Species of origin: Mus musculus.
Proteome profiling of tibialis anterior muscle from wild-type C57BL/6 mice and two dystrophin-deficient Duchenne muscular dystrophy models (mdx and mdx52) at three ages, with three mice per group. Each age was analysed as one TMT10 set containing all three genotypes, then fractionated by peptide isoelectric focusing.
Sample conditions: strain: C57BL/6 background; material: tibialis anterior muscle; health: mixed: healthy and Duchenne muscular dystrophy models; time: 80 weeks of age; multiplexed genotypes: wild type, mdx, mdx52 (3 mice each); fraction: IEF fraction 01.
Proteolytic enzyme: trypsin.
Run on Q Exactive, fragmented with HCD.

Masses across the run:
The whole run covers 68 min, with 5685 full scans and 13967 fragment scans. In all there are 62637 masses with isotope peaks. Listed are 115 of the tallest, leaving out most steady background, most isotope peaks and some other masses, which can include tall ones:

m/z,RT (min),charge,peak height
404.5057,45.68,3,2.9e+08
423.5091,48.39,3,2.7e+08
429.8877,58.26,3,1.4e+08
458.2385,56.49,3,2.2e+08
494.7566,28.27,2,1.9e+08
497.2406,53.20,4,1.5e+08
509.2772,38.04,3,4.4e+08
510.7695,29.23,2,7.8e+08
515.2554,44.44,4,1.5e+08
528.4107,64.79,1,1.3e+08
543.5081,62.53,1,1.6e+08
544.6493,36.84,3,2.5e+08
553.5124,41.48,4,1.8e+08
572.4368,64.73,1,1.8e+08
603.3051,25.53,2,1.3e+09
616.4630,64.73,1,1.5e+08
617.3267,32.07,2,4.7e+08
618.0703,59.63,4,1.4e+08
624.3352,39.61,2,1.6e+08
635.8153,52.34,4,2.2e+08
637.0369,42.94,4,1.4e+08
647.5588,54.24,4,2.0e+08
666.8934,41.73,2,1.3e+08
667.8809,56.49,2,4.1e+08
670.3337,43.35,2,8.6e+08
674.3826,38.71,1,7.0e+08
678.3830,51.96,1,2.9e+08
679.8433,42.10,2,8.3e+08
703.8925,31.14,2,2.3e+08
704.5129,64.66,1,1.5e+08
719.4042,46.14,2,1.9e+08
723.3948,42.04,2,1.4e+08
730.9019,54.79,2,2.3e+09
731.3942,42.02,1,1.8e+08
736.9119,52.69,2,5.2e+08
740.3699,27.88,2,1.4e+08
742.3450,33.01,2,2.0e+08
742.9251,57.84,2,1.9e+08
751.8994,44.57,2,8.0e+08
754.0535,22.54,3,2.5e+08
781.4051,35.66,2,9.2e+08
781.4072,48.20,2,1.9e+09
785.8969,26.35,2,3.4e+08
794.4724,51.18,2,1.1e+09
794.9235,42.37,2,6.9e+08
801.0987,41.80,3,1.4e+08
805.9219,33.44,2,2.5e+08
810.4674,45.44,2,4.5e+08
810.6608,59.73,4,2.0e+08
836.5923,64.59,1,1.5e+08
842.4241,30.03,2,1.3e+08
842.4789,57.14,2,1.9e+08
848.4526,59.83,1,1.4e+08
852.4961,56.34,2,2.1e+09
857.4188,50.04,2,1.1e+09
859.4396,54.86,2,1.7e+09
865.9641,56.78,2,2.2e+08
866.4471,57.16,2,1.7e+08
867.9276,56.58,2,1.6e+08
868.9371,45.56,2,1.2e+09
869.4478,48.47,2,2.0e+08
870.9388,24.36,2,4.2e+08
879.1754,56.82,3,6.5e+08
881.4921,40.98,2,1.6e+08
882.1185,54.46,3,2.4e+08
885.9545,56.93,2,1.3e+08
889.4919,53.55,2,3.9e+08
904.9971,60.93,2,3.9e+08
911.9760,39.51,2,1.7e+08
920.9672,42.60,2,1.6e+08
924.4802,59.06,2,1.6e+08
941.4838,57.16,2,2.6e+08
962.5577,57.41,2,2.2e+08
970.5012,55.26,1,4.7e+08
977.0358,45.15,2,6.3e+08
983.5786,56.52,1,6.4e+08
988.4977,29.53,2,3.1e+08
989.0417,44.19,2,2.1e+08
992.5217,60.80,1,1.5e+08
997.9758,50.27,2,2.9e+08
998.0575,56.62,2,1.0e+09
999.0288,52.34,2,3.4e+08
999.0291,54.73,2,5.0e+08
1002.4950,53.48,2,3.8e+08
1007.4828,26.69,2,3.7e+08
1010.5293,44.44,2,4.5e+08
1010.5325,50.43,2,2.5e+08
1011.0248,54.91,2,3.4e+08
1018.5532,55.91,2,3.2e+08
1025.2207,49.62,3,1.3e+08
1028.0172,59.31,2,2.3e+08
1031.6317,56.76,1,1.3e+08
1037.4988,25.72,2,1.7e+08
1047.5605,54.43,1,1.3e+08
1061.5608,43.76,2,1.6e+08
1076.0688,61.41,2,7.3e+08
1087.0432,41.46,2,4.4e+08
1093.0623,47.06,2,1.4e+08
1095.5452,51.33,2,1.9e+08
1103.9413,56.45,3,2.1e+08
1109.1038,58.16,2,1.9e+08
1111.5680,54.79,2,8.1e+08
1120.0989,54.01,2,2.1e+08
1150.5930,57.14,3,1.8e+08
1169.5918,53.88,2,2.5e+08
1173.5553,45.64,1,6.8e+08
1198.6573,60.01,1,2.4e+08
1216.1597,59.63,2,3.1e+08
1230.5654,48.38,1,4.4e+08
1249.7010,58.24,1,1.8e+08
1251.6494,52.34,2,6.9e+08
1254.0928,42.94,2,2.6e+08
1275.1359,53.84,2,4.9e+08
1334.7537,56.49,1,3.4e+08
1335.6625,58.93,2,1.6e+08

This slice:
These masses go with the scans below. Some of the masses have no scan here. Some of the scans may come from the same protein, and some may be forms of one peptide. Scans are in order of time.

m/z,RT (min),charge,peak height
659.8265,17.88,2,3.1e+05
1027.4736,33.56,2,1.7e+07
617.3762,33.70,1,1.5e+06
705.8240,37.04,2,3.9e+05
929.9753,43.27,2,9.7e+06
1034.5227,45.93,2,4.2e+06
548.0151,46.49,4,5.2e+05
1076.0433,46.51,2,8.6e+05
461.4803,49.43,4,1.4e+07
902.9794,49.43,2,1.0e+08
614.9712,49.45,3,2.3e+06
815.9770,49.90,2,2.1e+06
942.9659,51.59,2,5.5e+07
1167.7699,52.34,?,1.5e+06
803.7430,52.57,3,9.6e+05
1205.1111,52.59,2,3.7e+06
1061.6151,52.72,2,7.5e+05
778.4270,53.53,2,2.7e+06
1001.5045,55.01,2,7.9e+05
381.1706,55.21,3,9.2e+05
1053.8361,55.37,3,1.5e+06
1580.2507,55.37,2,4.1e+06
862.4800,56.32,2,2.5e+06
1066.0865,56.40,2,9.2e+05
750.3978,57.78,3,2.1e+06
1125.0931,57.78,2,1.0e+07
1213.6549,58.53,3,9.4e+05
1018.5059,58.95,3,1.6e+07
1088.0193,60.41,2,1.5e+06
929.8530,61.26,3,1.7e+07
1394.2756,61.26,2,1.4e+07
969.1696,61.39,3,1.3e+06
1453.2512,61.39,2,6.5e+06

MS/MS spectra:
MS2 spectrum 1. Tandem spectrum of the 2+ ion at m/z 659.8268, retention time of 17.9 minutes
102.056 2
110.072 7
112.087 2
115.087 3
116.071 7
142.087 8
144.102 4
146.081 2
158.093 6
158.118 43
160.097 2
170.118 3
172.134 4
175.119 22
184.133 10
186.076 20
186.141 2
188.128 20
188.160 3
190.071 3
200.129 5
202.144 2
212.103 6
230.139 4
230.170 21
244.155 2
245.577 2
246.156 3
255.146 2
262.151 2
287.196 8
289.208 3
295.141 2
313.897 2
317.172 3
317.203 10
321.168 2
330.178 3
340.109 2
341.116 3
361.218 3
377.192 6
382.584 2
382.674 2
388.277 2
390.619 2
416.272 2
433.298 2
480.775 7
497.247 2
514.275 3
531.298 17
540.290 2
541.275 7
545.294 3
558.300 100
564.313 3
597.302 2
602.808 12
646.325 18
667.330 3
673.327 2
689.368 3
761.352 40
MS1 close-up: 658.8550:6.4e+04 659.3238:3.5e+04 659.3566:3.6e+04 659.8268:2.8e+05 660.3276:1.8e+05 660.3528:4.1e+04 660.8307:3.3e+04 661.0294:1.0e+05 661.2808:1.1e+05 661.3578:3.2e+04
Fragment matches: 558.300 is y5+, 761.352 is b5+, 175.119 is y1+, 230.170 is intact tag, 646.325 is b4+, 531.298 is b3+, 317.203 is b1+, 541.275 is y5-NH3+, 212.103 is internal PN, 158.093 is y1-NH3+, 330.178 is y3-NH3+, 289.208 is a1+, 246.156 is y2+, 673.327 is y6+, 112.087 is immonium R-NH3, 416.272 is b2+, 388.277 is a2+, 540.290 is y5-H2O+
Rank 1: (+229.16)-SVDDDPNTAR
Certainty: 0.99

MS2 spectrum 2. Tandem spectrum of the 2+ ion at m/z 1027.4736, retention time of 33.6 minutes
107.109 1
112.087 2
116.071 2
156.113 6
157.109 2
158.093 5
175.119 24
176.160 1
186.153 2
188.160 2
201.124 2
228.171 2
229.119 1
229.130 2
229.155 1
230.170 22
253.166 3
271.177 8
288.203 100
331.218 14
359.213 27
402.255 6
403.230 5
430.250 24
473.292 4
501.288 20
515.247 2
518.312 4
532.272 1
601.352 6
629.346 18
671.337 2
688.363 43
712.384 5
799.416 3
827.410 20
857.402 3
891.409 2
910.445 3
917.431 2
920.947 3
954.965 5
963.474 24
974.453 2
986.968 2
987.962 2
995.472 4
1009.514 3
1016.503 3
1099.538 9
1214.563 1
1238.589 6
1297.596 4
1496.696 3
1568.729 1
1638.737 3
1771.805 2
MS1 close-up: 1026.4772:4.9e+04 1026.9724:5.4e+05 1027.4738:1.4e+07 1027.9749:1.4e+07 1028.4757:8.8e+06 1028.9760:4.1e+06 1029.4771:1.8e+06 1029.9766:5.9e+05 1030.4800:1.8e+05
Fragment matches: 288.203 is y2+, 688.363 is y6+, 359.213 is b1+, 175.119 is y1+, 430.250 is b2+, 230.170 is intact tag, 501.288 is b3+, 827.410 is b6-CH4SO+, 629.346 is b4+, 331.218 is a1+, 1099.538 is y10-CH4SO+, 271.177 is y2-NH3+, 601.352 is a4+, 402.255 is a2+, 712.384 is b5-CH4SO+, 158.093 is y1-NH3+, 403.230 is y3+, 995.472 is parent-CH4SO++, 473.292 is a3+, 1016.503 is y9+, 515.247 is y4-NH3+, 112.087 is immonium R-NH3, 201.124 is internal VE-CO, 891.409 is b6+, 917.431 is y8+, 671.337 is y6-NH3+, 157.109 is y1-H2O+, 532.272 is y4+, 229.119 is internal VE, 1214.563 is y11-CH4SO+
Rank 1: (+229.16)-EAAQM(+15.99)DM(+15.99)VNDGVEDLR
Certainty: 0.99

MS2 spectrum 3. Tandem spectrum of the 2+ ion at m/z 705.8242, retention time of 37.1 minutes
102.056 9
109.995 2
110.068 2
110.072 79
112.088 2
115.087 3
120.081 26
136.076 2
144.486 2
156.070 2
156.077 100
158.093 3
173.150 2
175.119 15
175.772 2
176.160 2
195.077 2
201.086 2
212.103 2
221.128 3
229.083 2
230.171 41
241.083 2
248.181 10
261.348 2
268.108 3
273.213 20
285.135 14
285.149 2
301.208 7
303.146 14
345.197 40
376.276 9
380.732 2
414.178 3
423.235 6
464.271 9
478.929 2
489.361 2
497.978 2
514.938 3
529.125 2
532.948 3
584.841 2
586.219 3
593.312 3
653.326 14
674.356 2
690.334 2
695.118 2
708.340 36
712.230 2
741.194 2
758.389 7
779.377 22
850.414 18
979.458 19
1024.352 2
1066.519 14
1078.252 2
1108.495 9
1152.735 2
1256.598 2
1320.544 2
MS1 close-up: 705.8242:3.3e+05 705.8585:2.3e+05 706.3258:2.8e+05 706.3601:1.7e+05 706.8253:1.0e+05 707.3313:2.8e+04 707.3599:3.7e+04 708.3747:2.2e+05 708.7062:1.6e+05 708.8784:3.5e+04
Fragment matches: 156.077 is y1+, 110.072 is immonium H, 230.171 is intact tag, 708.340 is b4+, 120.081 is immonium F, 779.377 is b5+, 273.213 is a1+, 979.458 is b7+, 850.414 is b6+, 303.146 is y2+, 285.135 is y2-H2O+, 102.056 is immonium E, 464.271 is b2+, 1108.495 is b8+, 301.208 is b1+, 593.312 is b3+, 414.178 is y3-H2O+, 136.076 is immonium Y, 201.086 is internal AE, 690.334 is b4-H2O+
Rank 1: (+229.16)-AYEDAAEEFH
Certainty: 0.99

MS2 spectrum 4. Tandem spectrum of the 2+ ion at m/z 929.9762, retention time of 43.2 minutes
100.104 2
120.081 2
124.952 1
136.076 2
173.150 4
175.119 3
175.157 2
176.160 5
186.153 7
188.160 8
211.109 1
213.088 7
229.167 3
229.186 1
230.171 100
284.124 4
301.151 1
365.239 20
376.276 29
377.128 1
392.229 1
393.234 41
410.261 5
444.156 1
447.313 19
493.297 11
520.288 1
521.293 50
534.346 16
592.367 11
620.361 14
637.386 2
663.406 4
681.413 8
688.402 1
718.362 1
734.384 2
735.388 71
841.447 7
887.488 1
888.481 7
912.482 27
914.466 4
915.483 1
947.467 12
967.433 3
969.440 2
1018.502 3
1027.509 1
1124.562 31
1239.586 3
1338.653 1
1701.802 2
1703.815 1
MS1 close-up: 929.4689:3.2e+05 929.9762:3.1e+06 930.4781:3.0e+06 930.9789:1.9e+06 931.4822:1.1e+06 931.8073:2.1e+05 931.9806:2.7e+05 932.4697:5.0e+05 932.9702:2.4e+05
Fragment matches: 230.171 is intact tag, 735.388 is b4+, 521.293 is b2+, 393.234 is b1+, 1124.562 is y8+, 376.276 is y1+, 912.482 is y6+, 365.239 is a1+, 447.313 is y2+, 534.346 is y3+, 620.361 is b3+, 947.467 is b6+, 493.297 is a2+, 592.367 is a3+, 681.413 is y4+, 841.447 is y5+, 213.088 is internal DP, 663.406 is y4-H2O+, 284.124 is internal PDA, 1239.586 is y9+, 1018.502 is b7+, 136.076 is immonium Y, 120.081 is immonium F, 1027.509 is y7+, 718.362 is b4-NH3+, 1338.653 is y10+, 444.156 is internal PDAC(+57.02)
Rank 1: (+229.16)-YQVDPDAC(+57.02)FSAK(+229.16)
Certainty: 0.99

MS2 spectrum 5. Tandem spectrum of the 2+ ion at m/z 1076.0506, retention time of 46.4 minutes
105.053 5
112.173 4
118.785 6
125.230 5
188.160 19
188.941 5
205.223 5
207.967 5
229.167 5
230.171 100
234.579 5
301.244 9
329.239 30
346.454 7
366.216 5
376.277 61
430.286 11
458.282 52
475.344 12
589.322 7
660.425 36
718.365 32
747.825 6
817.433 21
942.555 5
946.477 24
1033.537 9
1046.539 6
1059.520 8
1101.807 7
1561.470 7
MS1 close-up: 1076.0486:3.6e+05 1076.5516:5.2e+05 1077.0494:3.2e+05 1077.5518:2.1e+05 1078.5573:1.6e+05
Fragment matches: 230.171 is intact tag, 376.277 is y1+, 458.282 is b2+, 660.425 is y4+, 718.365 is b4+, 329.239 is b1+, 946.477 is b6+, 817.433 is b5+, 475.344 is y2+, 430.286 is a2+, 301.244 is a1+, 589.322 is b3+
Rank 1: (+229.16)-VEMEVEVSEDDANVK(+229.16)
Certainty: 0.99

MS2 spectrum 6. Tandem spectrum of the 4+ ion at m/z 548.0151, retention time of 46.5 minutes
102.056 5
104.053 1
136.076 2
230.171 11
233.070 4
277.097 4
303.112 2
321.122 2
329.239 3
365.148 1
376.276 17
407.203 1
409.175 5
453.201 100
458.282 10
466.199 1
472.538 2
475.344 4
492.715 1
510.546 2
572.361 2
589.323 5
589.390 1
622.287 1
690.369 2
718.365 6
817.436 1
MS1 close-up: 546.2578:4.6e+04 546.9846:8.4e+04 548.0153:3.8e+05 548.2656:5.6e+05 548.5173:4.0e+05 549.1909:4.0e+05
Relative to scan 5, this peptide measures about 37.94 Da heavier. Shared peaks include scan 5's b1+, b2+, b3+, b4+, b5+, y1+ and y2+.
Fragment matches: 376.276 is y1+, 230.171 is intact tag, 458.282 is b2+, 718.365 is b4+, 589.323 is b3+, 102.056 is immonium E, 475.344 is y2+, 329.239 is b1+, 572.361 is y3-NH3+, 690.369 is a4+, 817.436 is b5+, 622.287 is y9++, 407.203 is y5++, 104.053 is immonium M, 589.390 is y3+
Rank 1: (+229.16)-VEMEVEVSEDDANVK(+229.16) plus a calcium ion in place of two protons (+37.947 Da), site not determined
Certainty: 0.90

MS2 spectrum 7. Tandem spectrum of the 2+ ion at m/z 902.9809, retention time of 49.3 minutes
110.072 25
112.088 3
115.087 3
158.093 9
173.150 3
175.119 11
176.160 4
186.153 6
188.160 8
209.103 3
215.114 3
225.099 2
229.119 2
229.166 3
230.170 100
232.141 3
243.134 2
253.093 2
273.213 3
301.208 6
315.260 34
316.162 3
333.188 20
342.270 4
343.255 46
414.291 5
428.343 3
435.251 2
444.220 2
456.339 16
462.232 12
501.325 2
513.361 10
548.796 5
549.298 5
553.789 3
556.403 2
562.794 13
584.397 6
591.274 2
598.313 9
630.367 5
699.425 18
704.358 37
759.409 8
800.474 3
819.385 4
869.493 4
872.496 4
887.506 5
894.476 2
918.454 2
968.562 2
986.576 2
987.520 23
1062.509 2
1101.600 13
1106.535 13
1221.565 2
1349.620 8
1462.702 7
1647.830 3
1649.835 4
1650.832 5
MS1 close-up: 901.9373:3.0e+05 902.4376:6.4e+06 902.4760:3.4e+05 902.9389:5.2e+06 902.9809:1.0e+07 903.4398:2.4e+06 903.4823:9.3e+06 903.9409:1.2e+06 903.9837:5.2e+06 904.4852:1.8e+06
Fragment matches: 230.170 is intact tag, 343.255 is b1+, 704.358 is y6+, 315.260 is a1+, 333.188 is y3+, 699.425 is b5+, 456.339 is b2+, 1106.535 is y10+, 1101.600 is b9+, 462.232 is y4+, 175.119 is y1+, 513.361 is b3+, 158.093 is y1-NH3+, 1349.620 is y13+, 1462.702 is y14+, 584.397 is b4+, 887.506 is b7+, 819.385 is y7+, 869.493 is b7-H2O+, 800.474 is b6+, 316.162 is y3-NH3+, 112.088 is immonium R-NH3, 215.114 is y2-NH3+, 428.343 is a2+, 232.141 is y2+, 229.119 is internal DL, 556.403 is a4+, 243.134 is internal LE, 444.220 is y4-H2O+, 968.562 is b8-H2O+, 1221.565 is y11+, 591.274 is y5+, 986.576 is b8+, 918.454 is y8+
Rank 1: (+229.16)-ILGADTSVDLEETGR
Certainty: 0.99

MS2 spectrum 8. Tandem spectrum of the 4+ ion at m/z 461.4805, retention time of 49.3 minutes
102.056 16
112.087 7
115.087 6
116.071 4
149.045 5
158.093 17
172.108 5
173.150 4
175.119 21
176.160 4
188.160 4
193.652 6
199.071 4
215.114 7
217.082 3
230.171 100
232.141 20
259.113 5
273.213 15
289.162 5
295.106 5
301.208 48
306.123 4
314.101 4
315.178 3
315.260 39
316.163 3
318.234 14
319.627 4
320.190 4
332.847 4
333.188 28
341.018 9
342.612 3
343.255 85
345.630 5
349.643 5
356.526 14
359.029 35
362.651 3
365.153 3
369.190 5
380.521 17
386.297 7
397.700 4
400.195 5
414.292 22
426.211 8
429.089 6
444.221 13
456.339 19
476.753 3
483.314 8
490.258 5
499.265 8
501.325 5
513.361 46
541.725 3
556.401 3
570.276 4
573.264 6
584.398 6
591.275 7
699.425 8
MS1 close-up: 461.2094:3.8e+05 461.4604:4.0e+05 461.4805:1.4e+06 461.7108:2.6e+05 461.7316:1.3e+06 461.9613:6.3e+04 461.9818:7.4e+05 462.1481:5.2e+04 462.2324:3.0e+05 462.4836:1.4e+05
Against scan 7, the neutral mass is about 37.95 Da heavier. The peaks in common include scan 7's b2+, b3+, b4+, b5+, y1+, y2+, y3+ and y5+.
Fragment matches: 230.171 is intact tag, 343.255 is b1+, 513.361 is b3+, 315.260 is a1+, 333.188 is y3+, 175.119 is y1+, 232.141 is y2+, 456.339 is b2+, 158.093 is y1-NH3+, 102.056 is immonium E, 444.221 is y4-H2O+, 699.425 is b5+, 215.114 is y2-NH3+, 591.275 is y5+, 112.087 is immonium R-NH3, 584.398 is b4+, 573.264 is y5-H2O+, 199.071 is internal DT-H2O, 316.163 is y3-NH3+, 556.401 is a4+, 315.178 is y3-H2O+, 217.082 is internal DT
Rank 1: (+229.16)-ILGADTSVDLEETGR, carrying a calcium ion in place of two protons (+37.947 Da) at an undetermined site
Certainty: 0.90

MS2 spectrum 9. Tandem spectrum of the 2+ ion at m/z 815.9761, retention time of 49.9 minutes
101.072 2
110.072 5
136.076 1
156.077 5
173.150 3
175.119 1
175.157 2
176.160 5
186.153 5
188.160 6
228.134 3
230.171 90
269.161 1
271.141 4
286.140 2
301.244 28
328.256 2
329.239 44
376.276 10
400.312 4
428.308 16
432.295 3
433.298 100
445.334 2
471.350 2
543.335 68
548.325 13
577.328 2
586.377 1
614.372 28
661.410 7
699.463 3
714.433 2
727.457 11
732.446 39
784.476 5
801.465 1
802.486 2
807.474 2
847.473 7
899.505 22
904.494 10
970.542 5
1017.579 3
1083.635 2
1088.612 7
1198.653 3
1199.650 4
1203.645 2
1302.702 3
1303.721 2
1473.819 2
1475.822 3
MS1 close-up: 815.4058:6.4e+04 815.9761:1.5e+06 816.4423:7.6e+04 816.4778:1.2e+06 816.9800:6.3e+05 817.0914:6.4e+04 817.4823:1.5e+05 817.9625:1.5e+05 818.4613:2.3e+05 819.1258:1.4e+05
Fragment matches: 433.298 is y2+, 230.171 is intact tag, 543.335 is b3+, 329.239 is b1+, 732.446 is y5+, 301.244 is a1+, 614.372 is b4+, 899.505 is b7+, 428.308 is b2+, 548.325 is y3+, 727.457 is b5+, 904.494 is y7+, 376.276 is y1+, 847.473 is y6+, 661.410 is y4+, 1088.612 is y9+, 970.542 is b8+, 784.476 is b6+, 400.312 is a2+, 1199.650 is b10+ isotope, 1198.653 is b10+, 699.463 is a5+, 1017.579 is y8+, 1302.702 is y11+, 286.140 is internal VDA, 1203.645 is y10+, 714.433 is y5-H2O+, 1083.635 is b9+, 586.377 is a4+
Rank 1: (+229.16)-VVDALGN(+0.98)AIDGK(+229.16)
Certainty: 0.99

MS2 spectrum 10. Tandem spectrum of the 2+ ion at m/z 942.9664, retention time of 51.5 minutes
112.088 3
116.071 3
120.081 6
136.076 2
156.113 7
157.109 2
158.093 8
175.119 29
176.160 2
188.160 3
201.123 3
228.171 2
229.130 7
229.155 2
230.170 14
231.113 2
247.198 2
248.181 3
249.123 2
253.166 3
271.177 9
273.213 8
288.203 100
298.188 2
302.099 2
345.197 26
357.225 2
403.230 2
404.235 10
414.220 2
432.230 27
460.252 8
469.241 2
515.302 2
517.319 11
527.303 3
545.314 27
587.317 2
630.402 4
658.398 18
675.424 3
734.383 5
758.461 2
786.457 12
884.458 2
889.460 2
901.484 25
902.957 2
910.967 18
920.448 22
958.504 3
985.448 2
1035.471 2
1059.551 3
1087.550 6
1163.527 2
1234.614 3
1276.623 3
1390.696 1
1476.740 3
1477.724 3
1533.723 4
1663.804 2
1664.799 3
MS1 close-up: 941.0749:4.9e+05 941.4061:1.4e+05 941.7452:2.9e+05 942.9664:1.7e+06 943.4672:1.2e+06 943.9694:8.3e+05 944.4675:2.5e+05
Fragment matches: 288.203 is y2+, 175.119 is y1+, 432.230 is b2+, 545.314 is b3+, 345.197 is b1+, 901.484 is b6+, 920.448 is y8-CH4SO+, 658.398 is b4+, 910.967 is parent-CH4SO++, 230.170 is intact tag, 786.457 is b5+, 517.319 is a3+, 404.235 is a2+, 271.177 is y2-NH3+, 158.093 is y1-NH3+, 1087.550 is b8+, 120.081 is immonium F, 734.383 is y6-CH4SO+, 1533.723 is b12-CH4SO+, 630.402 is a4+, 527.303 is b3-H2O+, 958.504 is b7+, 1476.740 is y13-CH4SO+, 1276.623 is y11-CH4SO+, 112.088 is immonium R-NH3, 201.123 is internal SL, 1059.551 is a8+, 1234.614 is b9+, 403.230 is y3+, 1035.471 is y9-CH4SO+, 1163.527 is y10-CH4SO+, 414.220 is b2-H2O+, 157.109 is y1-H2O+, 758.461 is a5+, 302.099 is internal DGE, 231.113 is internal FT-H2O, 249.123 is internal FT, 587.317 is y5-CH4SO+, 884.458 is b6-NH3+
Rank 1: (+229.16)-DSLLQDGEFTM(+15.99)DLR
Certainty: 0.99

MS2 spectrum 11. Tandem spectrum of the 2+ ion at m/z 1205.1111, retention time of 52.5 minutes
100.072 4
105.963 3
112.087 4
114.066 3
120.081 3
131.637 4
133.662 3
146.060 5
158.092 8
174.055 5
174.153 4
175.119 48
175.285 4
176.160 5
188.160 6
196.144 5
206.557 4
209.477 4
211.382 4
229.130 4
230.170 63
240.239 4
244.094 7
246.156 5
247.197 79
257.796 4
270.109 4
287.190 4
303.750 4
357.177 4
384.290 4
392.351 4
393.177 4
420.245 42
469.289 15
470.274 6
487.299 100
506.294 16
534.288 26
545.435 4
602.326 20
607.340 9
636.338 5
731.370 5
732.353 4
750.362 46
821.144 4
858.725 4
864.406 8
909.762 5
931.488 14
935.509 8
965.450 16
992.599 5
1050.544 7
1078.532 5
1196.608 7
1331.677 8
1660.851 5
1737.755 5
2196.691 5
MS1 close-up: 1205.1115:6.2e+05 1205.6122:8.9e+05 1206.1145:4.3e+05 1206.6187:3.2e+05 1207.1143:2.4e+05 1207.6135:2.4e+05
Fragment matches: 487.299 is y4+, 230.170 is intact tag, 175.119 is y1+, 750.362 is b4+, 420.245 is b1+, 534.288 is b2+, 602.326 is y5+, 965.450 is b6+, 506.294 is a2+, 469.289 is y4-H2O+, 931.488 is y8+, 607.340 is a3+, 1331.677 is y12+, 158.092 is y1-NH3+, 864.406 is b5+, 244.094 is internal DQ, 1050.544 is a7+, 470.274 is y4-NH3+, 1660.851 is b13-H2O+, 1078.532 is b7+, 246.156 is y2+, 731.370 is y6+, 357.177 is internal DQL, 732.353 is b4-H2O+, 229.130 is y2-NH3+, 112.087 is immonium R-NH3
Rank 1: (+229.16)-W(+3.99)NTDNTLGTEITVEDQLAR
Certainty: 0.90

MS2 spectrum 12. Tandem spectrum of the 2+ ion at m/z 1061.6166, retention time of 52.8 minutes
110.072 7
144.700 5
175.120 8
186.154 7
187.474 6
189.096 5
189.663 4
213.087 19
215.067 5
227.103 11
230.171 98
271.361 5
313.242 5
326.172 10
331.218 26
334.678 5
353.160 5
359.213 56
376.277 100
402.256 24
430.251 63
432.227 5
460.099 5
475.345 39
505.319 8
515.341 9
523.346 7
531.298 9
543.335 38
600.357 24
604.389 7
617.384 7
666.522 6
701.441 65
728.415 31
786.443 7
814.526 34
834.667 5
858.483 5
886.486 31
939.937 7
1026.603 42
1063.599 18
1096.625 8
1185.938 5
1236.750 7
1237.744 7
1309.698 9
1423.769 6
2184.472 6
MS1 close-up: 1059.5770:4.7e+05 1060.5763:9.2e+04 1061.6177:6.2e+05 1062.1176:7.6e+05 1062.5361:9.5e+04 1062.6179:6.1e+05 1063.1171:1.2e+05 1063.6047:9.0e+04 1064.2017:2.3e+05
Fragment matches: 376.277 is y1+, 230.171 is intact tag, 701.441 is y4+, 430.251 is b2+, 359.213 is b1+, 1026.603 is y7+, 475.345 is y2+, 543.335 is b3+, 814.526 is y5+, 886.486 is b7+, 728.415 is b5+, 331.218 is a1+, 600.357 is b4+, 402.256 is a2+, 213.087 is internal PD, 227.103 is internal PE, 326.172 is internal IPD, 515.341 is a3+, 1096.625 is b9+, 604.389 is y3+, 1237.744 is y9+ isotope, 1236.750 is y9+
Rank 1: (+229.16)-EAIGQGTPIPDLPEVK(+229.16)
Certainty: 0.99

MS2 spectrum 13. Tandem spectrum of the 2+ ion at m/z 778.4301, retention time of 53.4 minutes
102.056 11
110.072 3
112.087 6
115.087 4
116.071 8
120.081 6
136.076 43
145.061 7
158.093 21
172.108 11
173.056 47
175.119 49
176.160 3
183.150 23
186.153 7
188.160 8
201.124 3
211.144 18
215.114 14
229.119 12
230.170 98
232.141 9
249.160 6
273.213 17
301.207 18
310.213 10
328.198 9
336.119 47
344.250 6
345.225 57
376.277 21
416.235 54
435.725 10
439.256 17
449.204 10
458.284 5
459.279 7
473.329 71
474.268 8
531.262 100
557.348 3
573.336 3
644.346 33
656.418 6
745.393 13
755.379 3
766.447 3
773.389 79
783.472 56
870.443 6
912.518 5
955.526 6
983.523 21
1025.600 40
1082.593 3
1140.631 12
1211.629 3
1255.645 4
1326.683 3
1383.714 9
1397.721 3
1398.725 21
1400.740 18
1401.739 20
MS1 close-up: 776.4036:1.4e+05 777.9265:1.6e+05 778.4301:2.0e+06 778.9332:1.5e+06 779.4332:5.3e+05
Fragment matches: 531.262 is b3+, 230.170 is intact tag, 773.389 is b5+, 345.225 is y3+, 783.472 is y7+, 416.235 is b2+, 175.119 is y1+, 1025.600 is y9+, 644.346 is b4+, 183.150 is internal PI-CO, 983.523 is b7+, 158.093 is y1-NH3+, 301.207 is b1+, 211.144 is internal PI, 439.256 is internal EPIV, 273.213 is a1+, 215.114 is y2-NH3+, 745.393 is a5+, 229.119 is internal DL, 1140.631 is y10+, 102.056 is immonium E, 310.213 is internal PIV, 328.198 is y3-NH3+, 232.141 is y2+, 474.268 is y4+, 112.087 is immonium R-NH3, 955.526 is a7+, 870.443 is b6+, 912.518 is y8+, 1255.645 is y11+, 1211.629 is b9+, 573.336 is y5+, 1082.593 is b8+, 766.447 is y7-NH3+, 755.379 is b5-H2O+, 201.124 is internal DL-CO
Rank 1: (+229.16)-ADDLEPIVELGR
Certainty: 0.99

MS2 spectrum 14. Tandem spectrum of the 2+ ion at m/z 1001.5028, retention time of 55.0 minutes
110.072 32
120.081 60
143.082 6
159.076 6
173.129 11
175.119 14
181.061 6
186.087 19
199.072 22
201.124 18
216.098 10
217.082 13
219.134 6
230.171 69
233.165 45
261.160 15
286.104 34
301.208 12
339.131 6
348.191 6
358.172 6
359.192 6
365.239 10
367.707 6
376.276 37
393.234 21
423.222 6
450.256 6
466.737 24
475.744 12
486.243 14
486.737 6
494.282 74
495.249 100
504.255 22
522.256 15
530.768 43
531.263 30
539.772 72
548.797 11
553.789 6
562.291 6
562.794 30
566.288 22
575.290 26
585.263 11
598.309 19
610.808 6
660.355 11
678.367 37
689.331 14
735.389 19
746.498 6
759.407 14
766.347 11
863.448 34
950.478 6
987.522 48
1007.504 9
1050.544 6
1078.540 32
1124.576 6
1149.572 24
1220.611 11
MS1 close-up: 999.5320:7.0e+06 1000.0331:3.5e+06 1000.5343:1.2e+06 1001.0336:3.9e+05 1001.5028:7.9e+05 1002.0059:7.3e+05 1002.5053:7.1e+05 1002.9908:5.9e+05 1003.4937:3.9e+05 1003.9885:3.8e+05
Fragment matches: 494.282 is b2+, 230.171 is intact tag, 120.081 is immonium F, 678.367 is b4+, 863.448 is b6+, 1078.540 is b9+, 1149.572 is b10+, 393.234 is b1+, 735.389 is b5+, 201.124 is y2-H2O+, 660.355 is b4-H2O+, 1220.611 is b11+, 365.239 is a1+, 216.098 is internal SGA, 1007.504 is b8+, 950.478 is b7+, 348.191 is y3-H2O+, 219.134 is y2+, 1050.544 is a9+
Rank 1: (+229.16)-YTPSGQSGAAASESLFIS
Certainty: 0.99

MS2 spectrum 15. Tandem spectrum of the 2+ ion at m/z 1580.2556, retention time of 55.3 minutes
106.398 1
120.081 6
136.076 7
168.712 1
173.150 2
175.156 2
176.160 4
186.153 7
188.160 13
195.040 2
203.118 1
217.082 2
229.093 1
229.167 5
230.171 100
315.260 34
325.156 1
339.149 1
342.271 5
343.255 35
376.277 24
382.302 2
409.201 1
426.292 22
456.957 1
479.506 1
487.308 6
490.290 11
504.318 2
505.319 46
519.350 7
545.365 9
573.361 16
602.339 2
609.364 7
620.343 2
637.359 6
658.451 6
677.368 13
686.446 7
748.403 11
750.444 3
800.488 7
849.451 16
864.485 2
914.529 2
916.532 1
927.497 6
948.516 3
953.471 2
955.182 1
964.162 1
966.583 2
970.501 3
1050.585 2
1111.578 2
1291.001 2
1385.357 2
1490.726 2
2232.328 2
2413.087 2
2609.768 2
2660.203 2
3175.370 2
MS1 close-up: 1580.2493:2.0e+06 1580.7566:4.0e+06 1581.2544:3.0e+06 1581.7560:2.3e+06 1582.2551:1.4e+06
Fragment matches: 230.171 is intact tag, 505.319 is y2+, 343.255 is b1+, 315.260 is a1+, 376.277 is y1+, 426.292 is b2-CH4SO+, 849.451 is y6+, 573.361 is b3-CH4SO+, 677.368 is y4+, 490.290 is b2+, 748.403 is y5+, 686.446 is b4-CH4SO+, 800.488 is b5-CH4SO+, 136.076 is immonium Y, 609.364 is a3+, 120.081 is immonium F, 637.359 is b3+, 487.308 is y2-H2O+, 948.516 is y7+, 750.444 is b4+, 864.485 is b5+, 914.529 is b6-CH4SO+, 1490.726 is y11+, 217.082 is internal TD, 620.343 is y3+, 1111.578 is y8+, 602.339 is y3-H2O+, 229.093 is internal NN
Rank 1: (+229.16)-IM(+15.99)FINNC(+57.02)SLTDDSEYYVTAGDEK(+229.16)
Certainty: 0.99

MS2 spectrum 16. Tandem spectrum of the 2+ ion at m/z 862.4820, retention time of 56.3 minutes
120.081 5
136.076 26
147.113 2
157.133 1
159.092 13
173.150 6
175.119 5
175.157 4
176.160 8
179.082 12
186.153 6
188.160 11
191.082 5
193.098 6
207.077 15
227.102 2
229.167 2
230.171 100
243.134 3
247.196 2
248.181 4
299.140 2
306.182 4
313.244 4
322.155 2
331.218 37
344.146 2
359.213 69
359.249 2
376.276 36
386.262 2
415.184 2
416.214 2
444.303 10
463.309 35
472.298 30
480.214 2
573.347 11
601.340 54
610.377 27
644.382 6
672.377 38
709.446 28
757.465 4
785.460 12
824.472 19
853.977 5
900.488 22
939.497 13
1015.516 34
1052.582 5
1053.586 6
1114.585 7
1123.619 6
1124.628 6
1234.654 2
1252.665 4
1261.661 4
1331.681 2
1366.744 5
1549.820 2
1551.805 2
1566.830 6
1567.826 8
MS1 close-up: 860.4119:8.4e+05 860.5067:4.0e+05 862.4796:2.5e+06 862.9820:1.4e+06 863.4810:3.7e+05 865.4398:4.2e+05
Fragment matches: 230.171 is intact tag, 359.213 is b1+, 601.340 is b3+, 672.377 is b4+, 331.218 is a1+, 376.276 is y1+, 463.309 is y2+, 1015.516 is b7+, 472.298 is b2+, 709.446 is y4+, 610.377 is y3+, 900.488 is b6+, 824.472 is y5+, 939.497 is y6+, 785.460 is b5+, 573.347 is a3+, 444.303 is a2+, 1114.585 is b8+, 1124.628 is y8+ isotope, 1123.619 is y8+, 1053.586 is y7+ isotope, 644.382 is a4+, 120.081 is immonium F, 1052.582 is y7+, 757.465 is a5+, 1252.665 is y9+, 1261.661 is b9+, 243.134 is internal LE, 359.249 is y1-NH3+, 344.146 is internal LDD, 415.184 is internal ALDD, 1234.654 is y9-H2O+
Rank 1: (+229.16)-ELEALDDVFSK(+229.16)
Certainty: 0.99

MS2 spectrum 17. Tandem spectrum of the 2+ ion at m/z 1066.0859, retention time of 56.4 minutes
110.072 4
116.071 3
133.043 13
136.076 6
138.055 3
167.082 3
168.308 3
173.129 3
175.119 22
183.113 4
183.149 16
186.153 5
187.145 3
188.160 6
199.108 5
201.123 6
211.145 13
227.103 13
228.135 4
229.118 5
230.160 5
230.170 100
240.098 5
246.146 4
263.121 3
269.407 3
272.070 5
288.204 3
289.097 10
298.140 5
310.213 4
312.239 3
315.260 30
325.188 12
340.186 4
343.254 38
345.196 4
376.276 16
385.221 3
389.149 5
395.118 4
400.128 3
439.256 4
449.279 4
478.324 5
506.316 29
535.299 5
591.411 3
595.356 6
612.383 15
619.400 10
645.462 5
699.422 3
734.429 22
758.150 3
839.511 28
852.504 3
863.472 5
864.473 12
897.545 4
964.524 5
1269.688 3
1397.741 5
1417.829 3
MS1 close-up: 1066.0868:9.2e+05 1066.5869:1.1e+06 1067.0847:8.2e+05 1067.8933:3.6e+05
Fragment matches: 230.170 is intact tag, 343.254 is b1+, 315.260 is a1+, 506.316 is b2+, 839.511 is y7+, 734.429 is b4+, 175.119 is y1+, 612.383 is y5+, 325.188 is internal NIP, 619.400 is b3+, 136.076 is immonium Y, 595.356 is y5-NH3+, 863.472 is b5+, 478.324 is a2+, 964.524 is b6+, 1397.741 is y12+, 591.411 is a3+, 288.204 is y2+, 385.221 is y3-NH3+
Rank 1: (+229.16)-LYIDETVNDNIPLNLR
Certainty: 0.99

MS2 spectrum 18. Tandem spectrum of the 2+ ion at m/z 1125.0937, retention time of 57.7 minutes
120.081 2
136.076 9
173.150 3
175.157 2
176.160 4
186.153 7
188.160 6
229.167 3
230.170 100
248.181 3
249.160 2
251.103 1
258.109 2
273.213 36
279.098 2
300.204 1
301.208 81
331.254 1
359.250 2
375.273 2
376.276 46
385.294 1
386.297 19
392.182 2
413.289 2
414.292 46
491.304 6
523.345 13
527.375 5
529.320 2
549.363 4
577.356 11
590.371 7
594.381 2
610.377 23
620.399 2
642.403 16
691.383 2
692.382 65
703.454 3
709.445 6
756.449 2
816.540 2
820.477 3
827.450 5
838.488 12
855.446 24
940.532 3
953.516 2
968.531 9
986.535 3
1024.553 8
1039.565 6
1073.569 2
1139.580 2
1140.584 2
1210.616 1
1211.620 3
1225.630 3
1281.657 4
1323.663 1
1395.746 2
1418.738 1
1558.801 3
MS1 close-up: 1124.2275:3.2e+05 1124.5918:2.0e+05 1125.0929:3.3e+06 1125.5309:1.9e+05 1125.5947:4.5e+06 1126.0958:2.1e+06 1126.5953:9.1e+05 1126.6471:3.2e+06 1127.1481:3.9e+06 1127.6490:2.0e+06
Fragment matches: 230.170 is intact tag, 301.208 is b1+, 692.382 is b4+, 414.292 is b2+, 376.276 is y1+, 273.213 is a1+, 855.446 is b5+, 610.377 is y3+, 386.297 is a2+, 523.345 is y2+, 838.488 is y5+, 577.356 is b3+, 968.531 is b6+, 136.076 is immonium Y, 1024.553 is y7+, 709.445 is y4+, 1039.565 is b7+, 827.450 is a5+, 1281.657 is y10+, 549.363 is a3+, 1225.630 is b9+, 940.532 is a6+, 820.477 is y5-H2O+, 1140.584 is y8+ isotope, 953.516 is y6+, 1139.580 is y8+, 392.182 is internal IYD, 120.081 is immonium F, 359.250 is y1-NH3+, 279.098 is internal YD, 258.109 is internal AAD, 251.103 is internal YD-CO, 1210.616 is y9+
Rank 1: (+229.16)-AIYDYIAADADEVSFK(+229.16)
Certainty: 0.99

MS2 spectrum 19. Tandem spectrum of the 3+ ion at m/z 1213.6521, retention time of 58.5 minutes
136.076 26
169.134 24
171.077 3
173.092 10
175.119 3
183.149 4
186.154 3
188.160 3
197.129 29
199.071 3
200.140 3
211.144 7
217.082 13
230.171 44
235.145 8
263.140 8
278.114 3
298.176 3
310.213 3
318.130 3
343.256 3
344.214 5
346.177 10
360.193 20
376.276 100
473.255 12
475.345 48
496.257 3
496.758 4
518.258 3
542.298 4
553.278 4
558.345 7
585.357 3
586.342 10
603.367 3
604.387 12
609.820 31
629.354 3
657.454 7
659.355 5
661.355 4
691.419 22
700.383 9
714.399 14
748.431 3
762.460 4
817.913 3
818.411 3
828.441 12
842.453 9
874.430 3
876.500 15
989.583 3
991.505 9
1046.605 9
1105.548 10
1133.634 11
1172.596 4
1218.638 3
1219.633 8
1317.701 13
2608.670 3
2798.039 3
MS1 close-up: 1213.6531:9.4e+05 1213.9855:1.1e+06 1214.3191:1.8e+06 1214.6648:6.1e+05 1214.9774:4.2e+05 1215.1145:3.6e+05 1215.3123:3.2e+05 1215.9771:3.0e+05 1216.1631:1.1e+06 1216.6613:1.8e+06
Fragment matches: 376.276 is y1+, 475.345 is y2+, 230.171 is intact tag, 197.129 is internal PV, 136.076 is immonium Y, 169.134 is internal PV-CO, 691.419 is y4+, 360.193 is internal PVY, 876.500 is y6+, 714.399 is b4+, 1317.701 is b9+, 217.082 is internal TD, 828.441 is b5+, 473.255 is b2+, 604.387 is y3+, 1133.634 is y9+, 173.092 is internal TA, 586.342 is b3+, 1105.548 is b7+, 991.505 is b6+, 1046.605 is y8+, 235.145 is internal VY-CO, 263.140 is internal VY, 558.345 is a3+, 762.460 is y5+, 318.130 is internal TDT, 278.114 is internal NY, 199.071 is internal TD-H2O, 989.583 is y7+, 298.176 is internal TPV, 1218.638 is b8+
Rank 1: (+229.16)-ENLQNYNLVTDTPVYVTALQSGINASEVK(+229.16)
Certainty: 0.98

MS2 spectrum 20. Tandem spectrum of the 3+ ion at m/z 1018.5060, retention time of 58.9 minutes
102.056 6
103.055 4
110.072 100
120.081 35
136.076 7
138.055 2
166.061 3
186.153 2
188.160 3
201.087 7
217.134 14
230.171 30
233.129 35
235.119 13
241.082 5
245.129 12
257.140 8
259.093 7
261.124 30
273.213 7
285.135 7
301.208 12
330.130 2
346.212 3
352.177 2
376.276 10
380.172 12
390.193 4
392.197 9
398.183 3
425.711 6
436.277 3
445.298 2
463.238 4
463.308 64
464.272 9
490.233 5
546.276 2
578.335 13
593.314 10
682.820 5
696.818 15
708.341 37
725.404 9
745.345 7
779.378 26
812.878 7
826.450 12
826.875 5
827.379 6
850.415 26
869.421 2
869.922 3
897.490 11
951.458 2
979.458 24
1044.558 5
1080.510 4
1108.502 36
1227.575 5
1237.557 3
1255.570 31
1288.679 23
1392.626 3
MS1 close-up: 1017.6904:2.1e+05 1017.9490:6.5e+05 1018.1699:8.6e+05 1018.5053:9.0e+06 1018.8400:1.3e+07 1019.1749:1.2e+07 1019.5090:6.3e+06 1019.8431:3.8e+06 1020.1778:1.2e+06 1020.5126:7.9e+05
Compared with scan 3, the neutral mass is about 1642.86 Da heavier. Shared peaks include that scan's b1+, b2+, b3+, b4+, b5+, b6+, b7+ and b8+.
Fragment matches: 110.072 is immonium H, 463.308 is y2+, 708.341 is b4+, 1108.502 is b8+, 233.129 is internal PY-CO, 120.081 is immonium F, 1255.570 is b9+, 230.171 is intact tag, 261.124 is internal PY, 779.378 is b5+, 850.415 is b6+, 979.458 is b7+, 1288.679 is y9+, 696.818 is b10++, 217.134 is internal PF-CO, 578.335 is y3+, 235.119 is internal HP, 301.208 is b1+, 826.450 is y5+, 245.129 is internal PF, 897.490 is y6+, 593.314 is b3+, 376.276 is y1+, 725.404 is y4+, 392.197 is internal PFF, 464.272 is b2+, 257.140 is internal FH-CO, 201.087 is internal AE, 285.135 is internal FH, 745.345 is b11++, 273.213 is a1+, 259.093 is internal EE, 136.076 is immonium Y, 827.379 is b12++ isotope, 102.056 is immonium E, 241.082 is internal EE-H2O, 1044.558 is y7+, 826.875 is b12++, 1227.575 is a9+, 463.238 is internal PFFA, 1080.510 is a8+, 1392.626 is b10+, 1237.557 is b9-H2O+, 436.277 is a2+, 398.183 is internal HPY, 951.458 is a7+, 445.298 is y2-H2O+, 330.130 is internal AEE
Rank 1: (+229.16)-AYEDAAEEFHPYIPFFATFDSK(+229.16)
Certainty: 0.99

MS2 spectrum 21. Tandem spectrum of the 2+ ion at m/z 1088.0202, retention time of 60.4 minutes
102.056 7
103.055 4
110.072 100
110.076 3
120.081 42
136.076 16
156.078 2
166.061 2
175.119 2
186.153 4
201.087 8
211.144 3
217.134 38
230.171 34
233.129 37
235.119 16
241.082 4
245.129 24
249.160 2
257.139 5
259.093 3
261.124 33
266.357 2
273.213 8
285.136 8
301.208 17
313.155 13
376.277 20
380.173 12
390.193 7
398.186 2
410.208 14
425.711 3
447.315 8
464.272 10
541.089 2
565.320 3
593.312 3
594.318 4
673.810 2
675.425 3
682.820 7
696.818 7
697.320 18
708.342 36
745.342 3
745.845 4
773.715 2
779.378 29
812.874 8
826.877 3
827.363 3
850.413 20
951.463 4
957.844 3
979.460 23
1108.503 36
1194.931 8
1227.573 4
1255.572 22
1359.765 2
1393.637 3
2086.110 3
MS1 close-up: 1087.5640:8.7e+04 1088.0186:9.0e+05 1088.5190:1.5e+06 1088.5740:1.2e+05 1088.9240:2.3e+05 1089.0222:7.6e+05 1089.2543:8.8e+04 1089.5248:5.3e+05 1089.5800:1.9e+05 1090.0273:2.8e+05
Against scan 3, the neutral mass is about 764.39 Da heavier. Recurring here: scan 3's b1+, b2+, b3+, b4+, b5+, b6+, b7+ and b8+.
Fragment matches: 110.072 is immonium H, 120.081 is immonium F, 217.134 is internal PF-CO, 233.129 is internal PY-CO, 708.342 is b4+, 1108.503 is b8+, 230.171 is intact tag, 261.124 is internal PY, 779.378 is b5+, 245.129 is internal PF, 979.460 is b7+, 1255.572 is b9+, 850.413 is b6+, 301.208 is b1+, 136.076 is immonium Y, 235.119 is internal HP, 410.208 is y3+, 313.155 is y2+, 464.272 is b2+, 285.136 is internal FH, 201.087 is internal AE, 273.213 is a1+, 102.056 is immonium E, 696.818 is b10++, 257.139 is internal FH-CO, 241.082 is internal EE-H2O, 745.845 is b11++ isotope, 1227.573 is a9+, 951.463 is a7+, 593.312 is b3+, 745.342 is b11++, 259.093 is internal EE, 211.144 is internal IP, 826.877 is b12++, 565.320 is a3+, 398.186 is internal HPY
Rank 1: (+229.16)-AYEDAAEEFHPYIPFF
Certainty: 0.99

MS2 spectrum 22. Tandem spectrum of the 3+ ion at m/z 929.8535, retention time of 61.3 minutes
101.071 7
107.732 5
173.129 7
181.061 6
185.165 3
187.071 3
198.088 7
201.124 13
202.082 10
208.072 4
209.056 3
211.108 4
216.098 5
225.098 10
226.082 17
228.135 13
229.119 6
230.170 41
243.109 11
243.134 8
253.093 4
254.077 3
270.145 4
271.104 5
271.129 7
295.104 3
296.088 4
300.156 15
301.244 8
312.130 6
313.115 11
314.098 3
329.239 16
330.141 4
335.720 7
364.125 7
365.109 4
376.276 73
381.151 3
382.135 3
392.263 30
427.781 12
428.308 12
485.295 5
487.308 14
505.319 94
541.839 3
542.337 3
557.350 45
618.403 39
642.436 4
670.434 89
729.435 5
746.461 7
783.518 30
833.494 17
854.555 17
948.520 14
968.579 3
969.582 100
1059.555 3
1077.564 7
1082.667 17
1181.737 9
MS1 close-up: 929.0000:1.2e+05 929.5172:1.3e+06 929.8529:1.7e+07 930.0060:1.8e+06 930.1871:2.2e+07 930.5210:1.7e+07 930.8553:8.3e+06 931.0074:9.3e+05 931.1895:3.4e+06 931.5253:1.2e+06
Fragment matches: 969.582 is b7+, 505.319 is y2+, 670.434 is b4+, 376.276 is y1+, 557.350 is b3+, 230.170 is intact tag, 618.403 is y3+, 783.518 is b5+, 1082.667 is b8+, 833.494 is y5+, 854.555 is b6+, 329.239 is b1+, 300.156 is internal LAD, 487.308 is y2-H2O+, 948.520 is y6+, 228.135 is internal VQ, 201.124 is internal SL, 428.308 is b2+, 243.109 is internal QN, 202.082 is internal NS, 1181.737 is b9+, 301.244 is a1+, 243.134 is internal EL, 1077.564 is y7+, 198.088 is internal SQ-H2O, 746.461 is y4+, 173.129 is internal SL-CO, 101.071 is immonium Q, 229.119 is internal VE, 312.130 is internal QNS-H2O, 216.098 is internal SQ, 729.435 is y4-NH3+, 330.141 is internal QNS, 642.436 is a4+, 211.108 is internal VE-H2O, 187.071 is internal AD, 1059.555 is y17++
Rank 1: (+229.16)-VVELLADIVQNSSLEDSQIEK(+229.16)
Certainty: 0.99

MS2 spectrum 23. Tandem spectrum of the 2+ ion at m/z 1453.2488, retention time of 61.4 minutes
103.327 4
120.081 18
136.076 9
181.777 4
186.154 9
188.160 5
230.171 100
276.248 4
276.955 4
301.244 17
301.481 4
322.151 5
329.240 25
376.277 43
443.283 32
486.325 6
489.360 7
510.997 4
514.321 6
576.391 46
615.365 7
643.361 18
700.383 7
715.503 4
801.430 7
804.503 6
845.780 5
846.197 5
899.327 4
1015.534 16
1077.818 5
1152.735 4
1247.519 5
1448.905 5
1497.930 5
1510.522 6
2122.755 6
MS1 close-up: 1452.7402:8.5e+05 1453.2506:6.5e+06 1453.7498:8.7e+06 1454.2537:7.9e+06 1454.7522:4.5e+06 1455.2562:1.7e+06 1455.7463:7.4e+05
Fragment matches: 230.171 is intact tag, 576.391 is y3+, 376.277 is y1+, 443.283 is b2+, 329.240 is b1+, 643.361 is b4+, 120.081 is immonium F, 301.244 is a1+, 1015.534 is b8+, 136.076 is immonium Y, 801.430 is b6+, 489.360 is y2+, 700.383 is b5+, 615.365 is a4+, 514.321 is b3+, 804.503 is y5+, 486.325 is a3+
Rank 1: (+229.16)-VNAEGTVDTVFSEVC(+57.02)TYLDSLK(+229.16)
Certainty: 0.99

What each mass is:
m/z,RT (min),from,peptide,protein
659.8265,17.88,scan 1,(+229.16)-SVDDDPNTAR,Neb
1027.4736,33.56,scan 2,(+229.16)-EAAQM(+15.99)DM(+15.99)VNDGVEDLR,Gstp1
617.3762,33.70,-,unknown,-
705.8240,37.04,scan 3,(+229.16)-AYEDAAEEFH,Casq1
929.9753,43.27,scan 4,(+229.16)-YQVDPDAC(+57.02)FSAK(+229.16),Vdac1
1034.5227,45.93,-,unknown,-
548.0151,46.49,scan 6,(+229.16)-VEMEVEVSEDDANVK(+229.16) + a calcium ion in place of two protons (+37.947 Da) (site open),Mybpc1
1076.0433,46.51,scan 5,(+229.16)-VEMEVEVSEDDANVK(+229.16),Mybpc1
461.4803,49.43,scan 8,(+229.16)-ILGADTSVDLEETGR with a calcium ion in place of two protons (+37.947 Da) (unlocalised),Atp5f1a
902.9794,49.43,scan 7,(+229.16)-ILGADTSVDLEETGR,Atp5f1a
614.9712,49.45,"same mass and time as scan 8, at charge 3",(+229.16)-ILGADTSVDLEETGR + a calcium ion in place of two protons (+37.947 Da) (site open),Atp5f1a
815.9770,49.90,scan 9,(+229.16)-VVDALGN(+0.98)AIDGK(+229.16),Atp5f1a
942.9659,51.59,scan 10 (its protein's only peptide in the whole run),(+229.16)-DSLLQDGEFTM(+15.99)DLR,Pfn1 (rests on one peptide)
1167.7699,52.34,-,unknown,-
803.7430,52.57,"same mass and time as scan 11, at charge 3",(+229.16)-W(+3.99)NTDNTLGTEITVEDQLAR,Vdac1
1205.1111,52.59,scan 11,(+229.16)-W(+3.99)NTDNTLGTEITVEDQLAR,Vdac1
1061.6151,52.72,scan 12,(+229.16)-EAIGQGTPIPDLPEVK(+229.16),Neb
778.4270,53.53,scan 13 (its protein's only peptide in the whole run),(+229.16)-ADDLEPIVELGR,Map2k6 (rests on one peptide)
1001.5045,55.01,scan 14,(+229.16)-YTPSGQSGAAASESLFIS,Aldoa
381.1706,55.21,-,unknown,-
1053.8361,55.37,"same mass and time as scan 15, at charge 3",(+229.16)-IM(+15.99)FINNC(+57.02)SLTDDSEYYVTAGDEK(+229.16),Mybpc1
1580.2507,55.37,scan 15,(+229.16)-IM(+15.99)FINNC(+57.02)SLTDDSEYYVTAGDEK(+229.16),Mybpc1
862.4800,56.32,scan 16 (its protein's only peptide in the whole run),(+229.16)-ELEALDDVFSK(+229.16),Nenf (rests on one peptide)
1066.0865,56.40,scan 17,(+229.16)-LYIDETVNDNIPLNLR,Fgb
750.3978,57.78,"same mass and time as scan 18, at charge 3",(+229.16)-AIYDYIAADADEVSFK(+229.16),Neb
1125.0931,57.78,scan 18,(+229.16)-AIYDYIAADADEVSFK(+229.16),Neb
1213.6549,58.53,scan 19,(+229.16)-ENLQNYNLVTDTPVYVTALQSGINASEVK(+229.16),Neb
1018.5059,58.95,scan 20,(+229.16)-AYEDAAEEFHPYIPFFATFDSK(+229.16),Casq1
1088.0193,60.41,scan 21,(+229.16)-AYEDAAEEFHPYIPFF,Casq1
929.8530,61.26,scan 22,(+229.16)-VVELLADIVQNSSLEDSQIEK(+229.16),Uqcrc1
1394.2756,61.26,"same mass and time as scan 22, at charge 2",(+229.16)-VVELLADIVQNSSLEDSQIEK(+229.16),Uqcrc1
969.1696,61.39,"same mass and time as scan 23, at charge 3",(+229.16)-VNAEGTVDTVFSEVC(+57.02)TYLDSLK(+229.16),Ak1
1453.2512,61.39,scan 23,(+229.16)-VNAEGTVDTVFSEVC(+57.02)TYLDSLK(+229.16),Ak1

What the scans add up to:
- Scans 1, 12, 18 and 19: 4 peptides of Nebulin (Neb, A0A571BF58). These scans cover residues 5364-5392, 5480-5489, 6946-6961 and 7471-7486 of its 7523 residues.
- Scans 3, 20 and 21: 3 peptides of Calsequestrin-1 (Casq1, O09165). These scans cover residues 196-217 of its 405 residues.
- Scans 4 and 11: 2 peptides of Non-selective voltage-gated ion channel VDAC1 (Vdac1, Q60932). These scans cover residues 88-106 and 238-249 of its 296 residues.
- Scans 5, 6 and 15: 2 peptides of Myosin-binding protein C, slow-type (Mybpc1, Q6P6L5). These scans cover residues 309-331 and 360-374 of its 1124 residues.
- Scans 7, 8 and 9: 2 peptides of ATP synthase F(1) complex subunit alpha, mitochondrial (Atp5f1a, Q03265). These scans cover residues 59-73 and 150-161 of its 553 residues.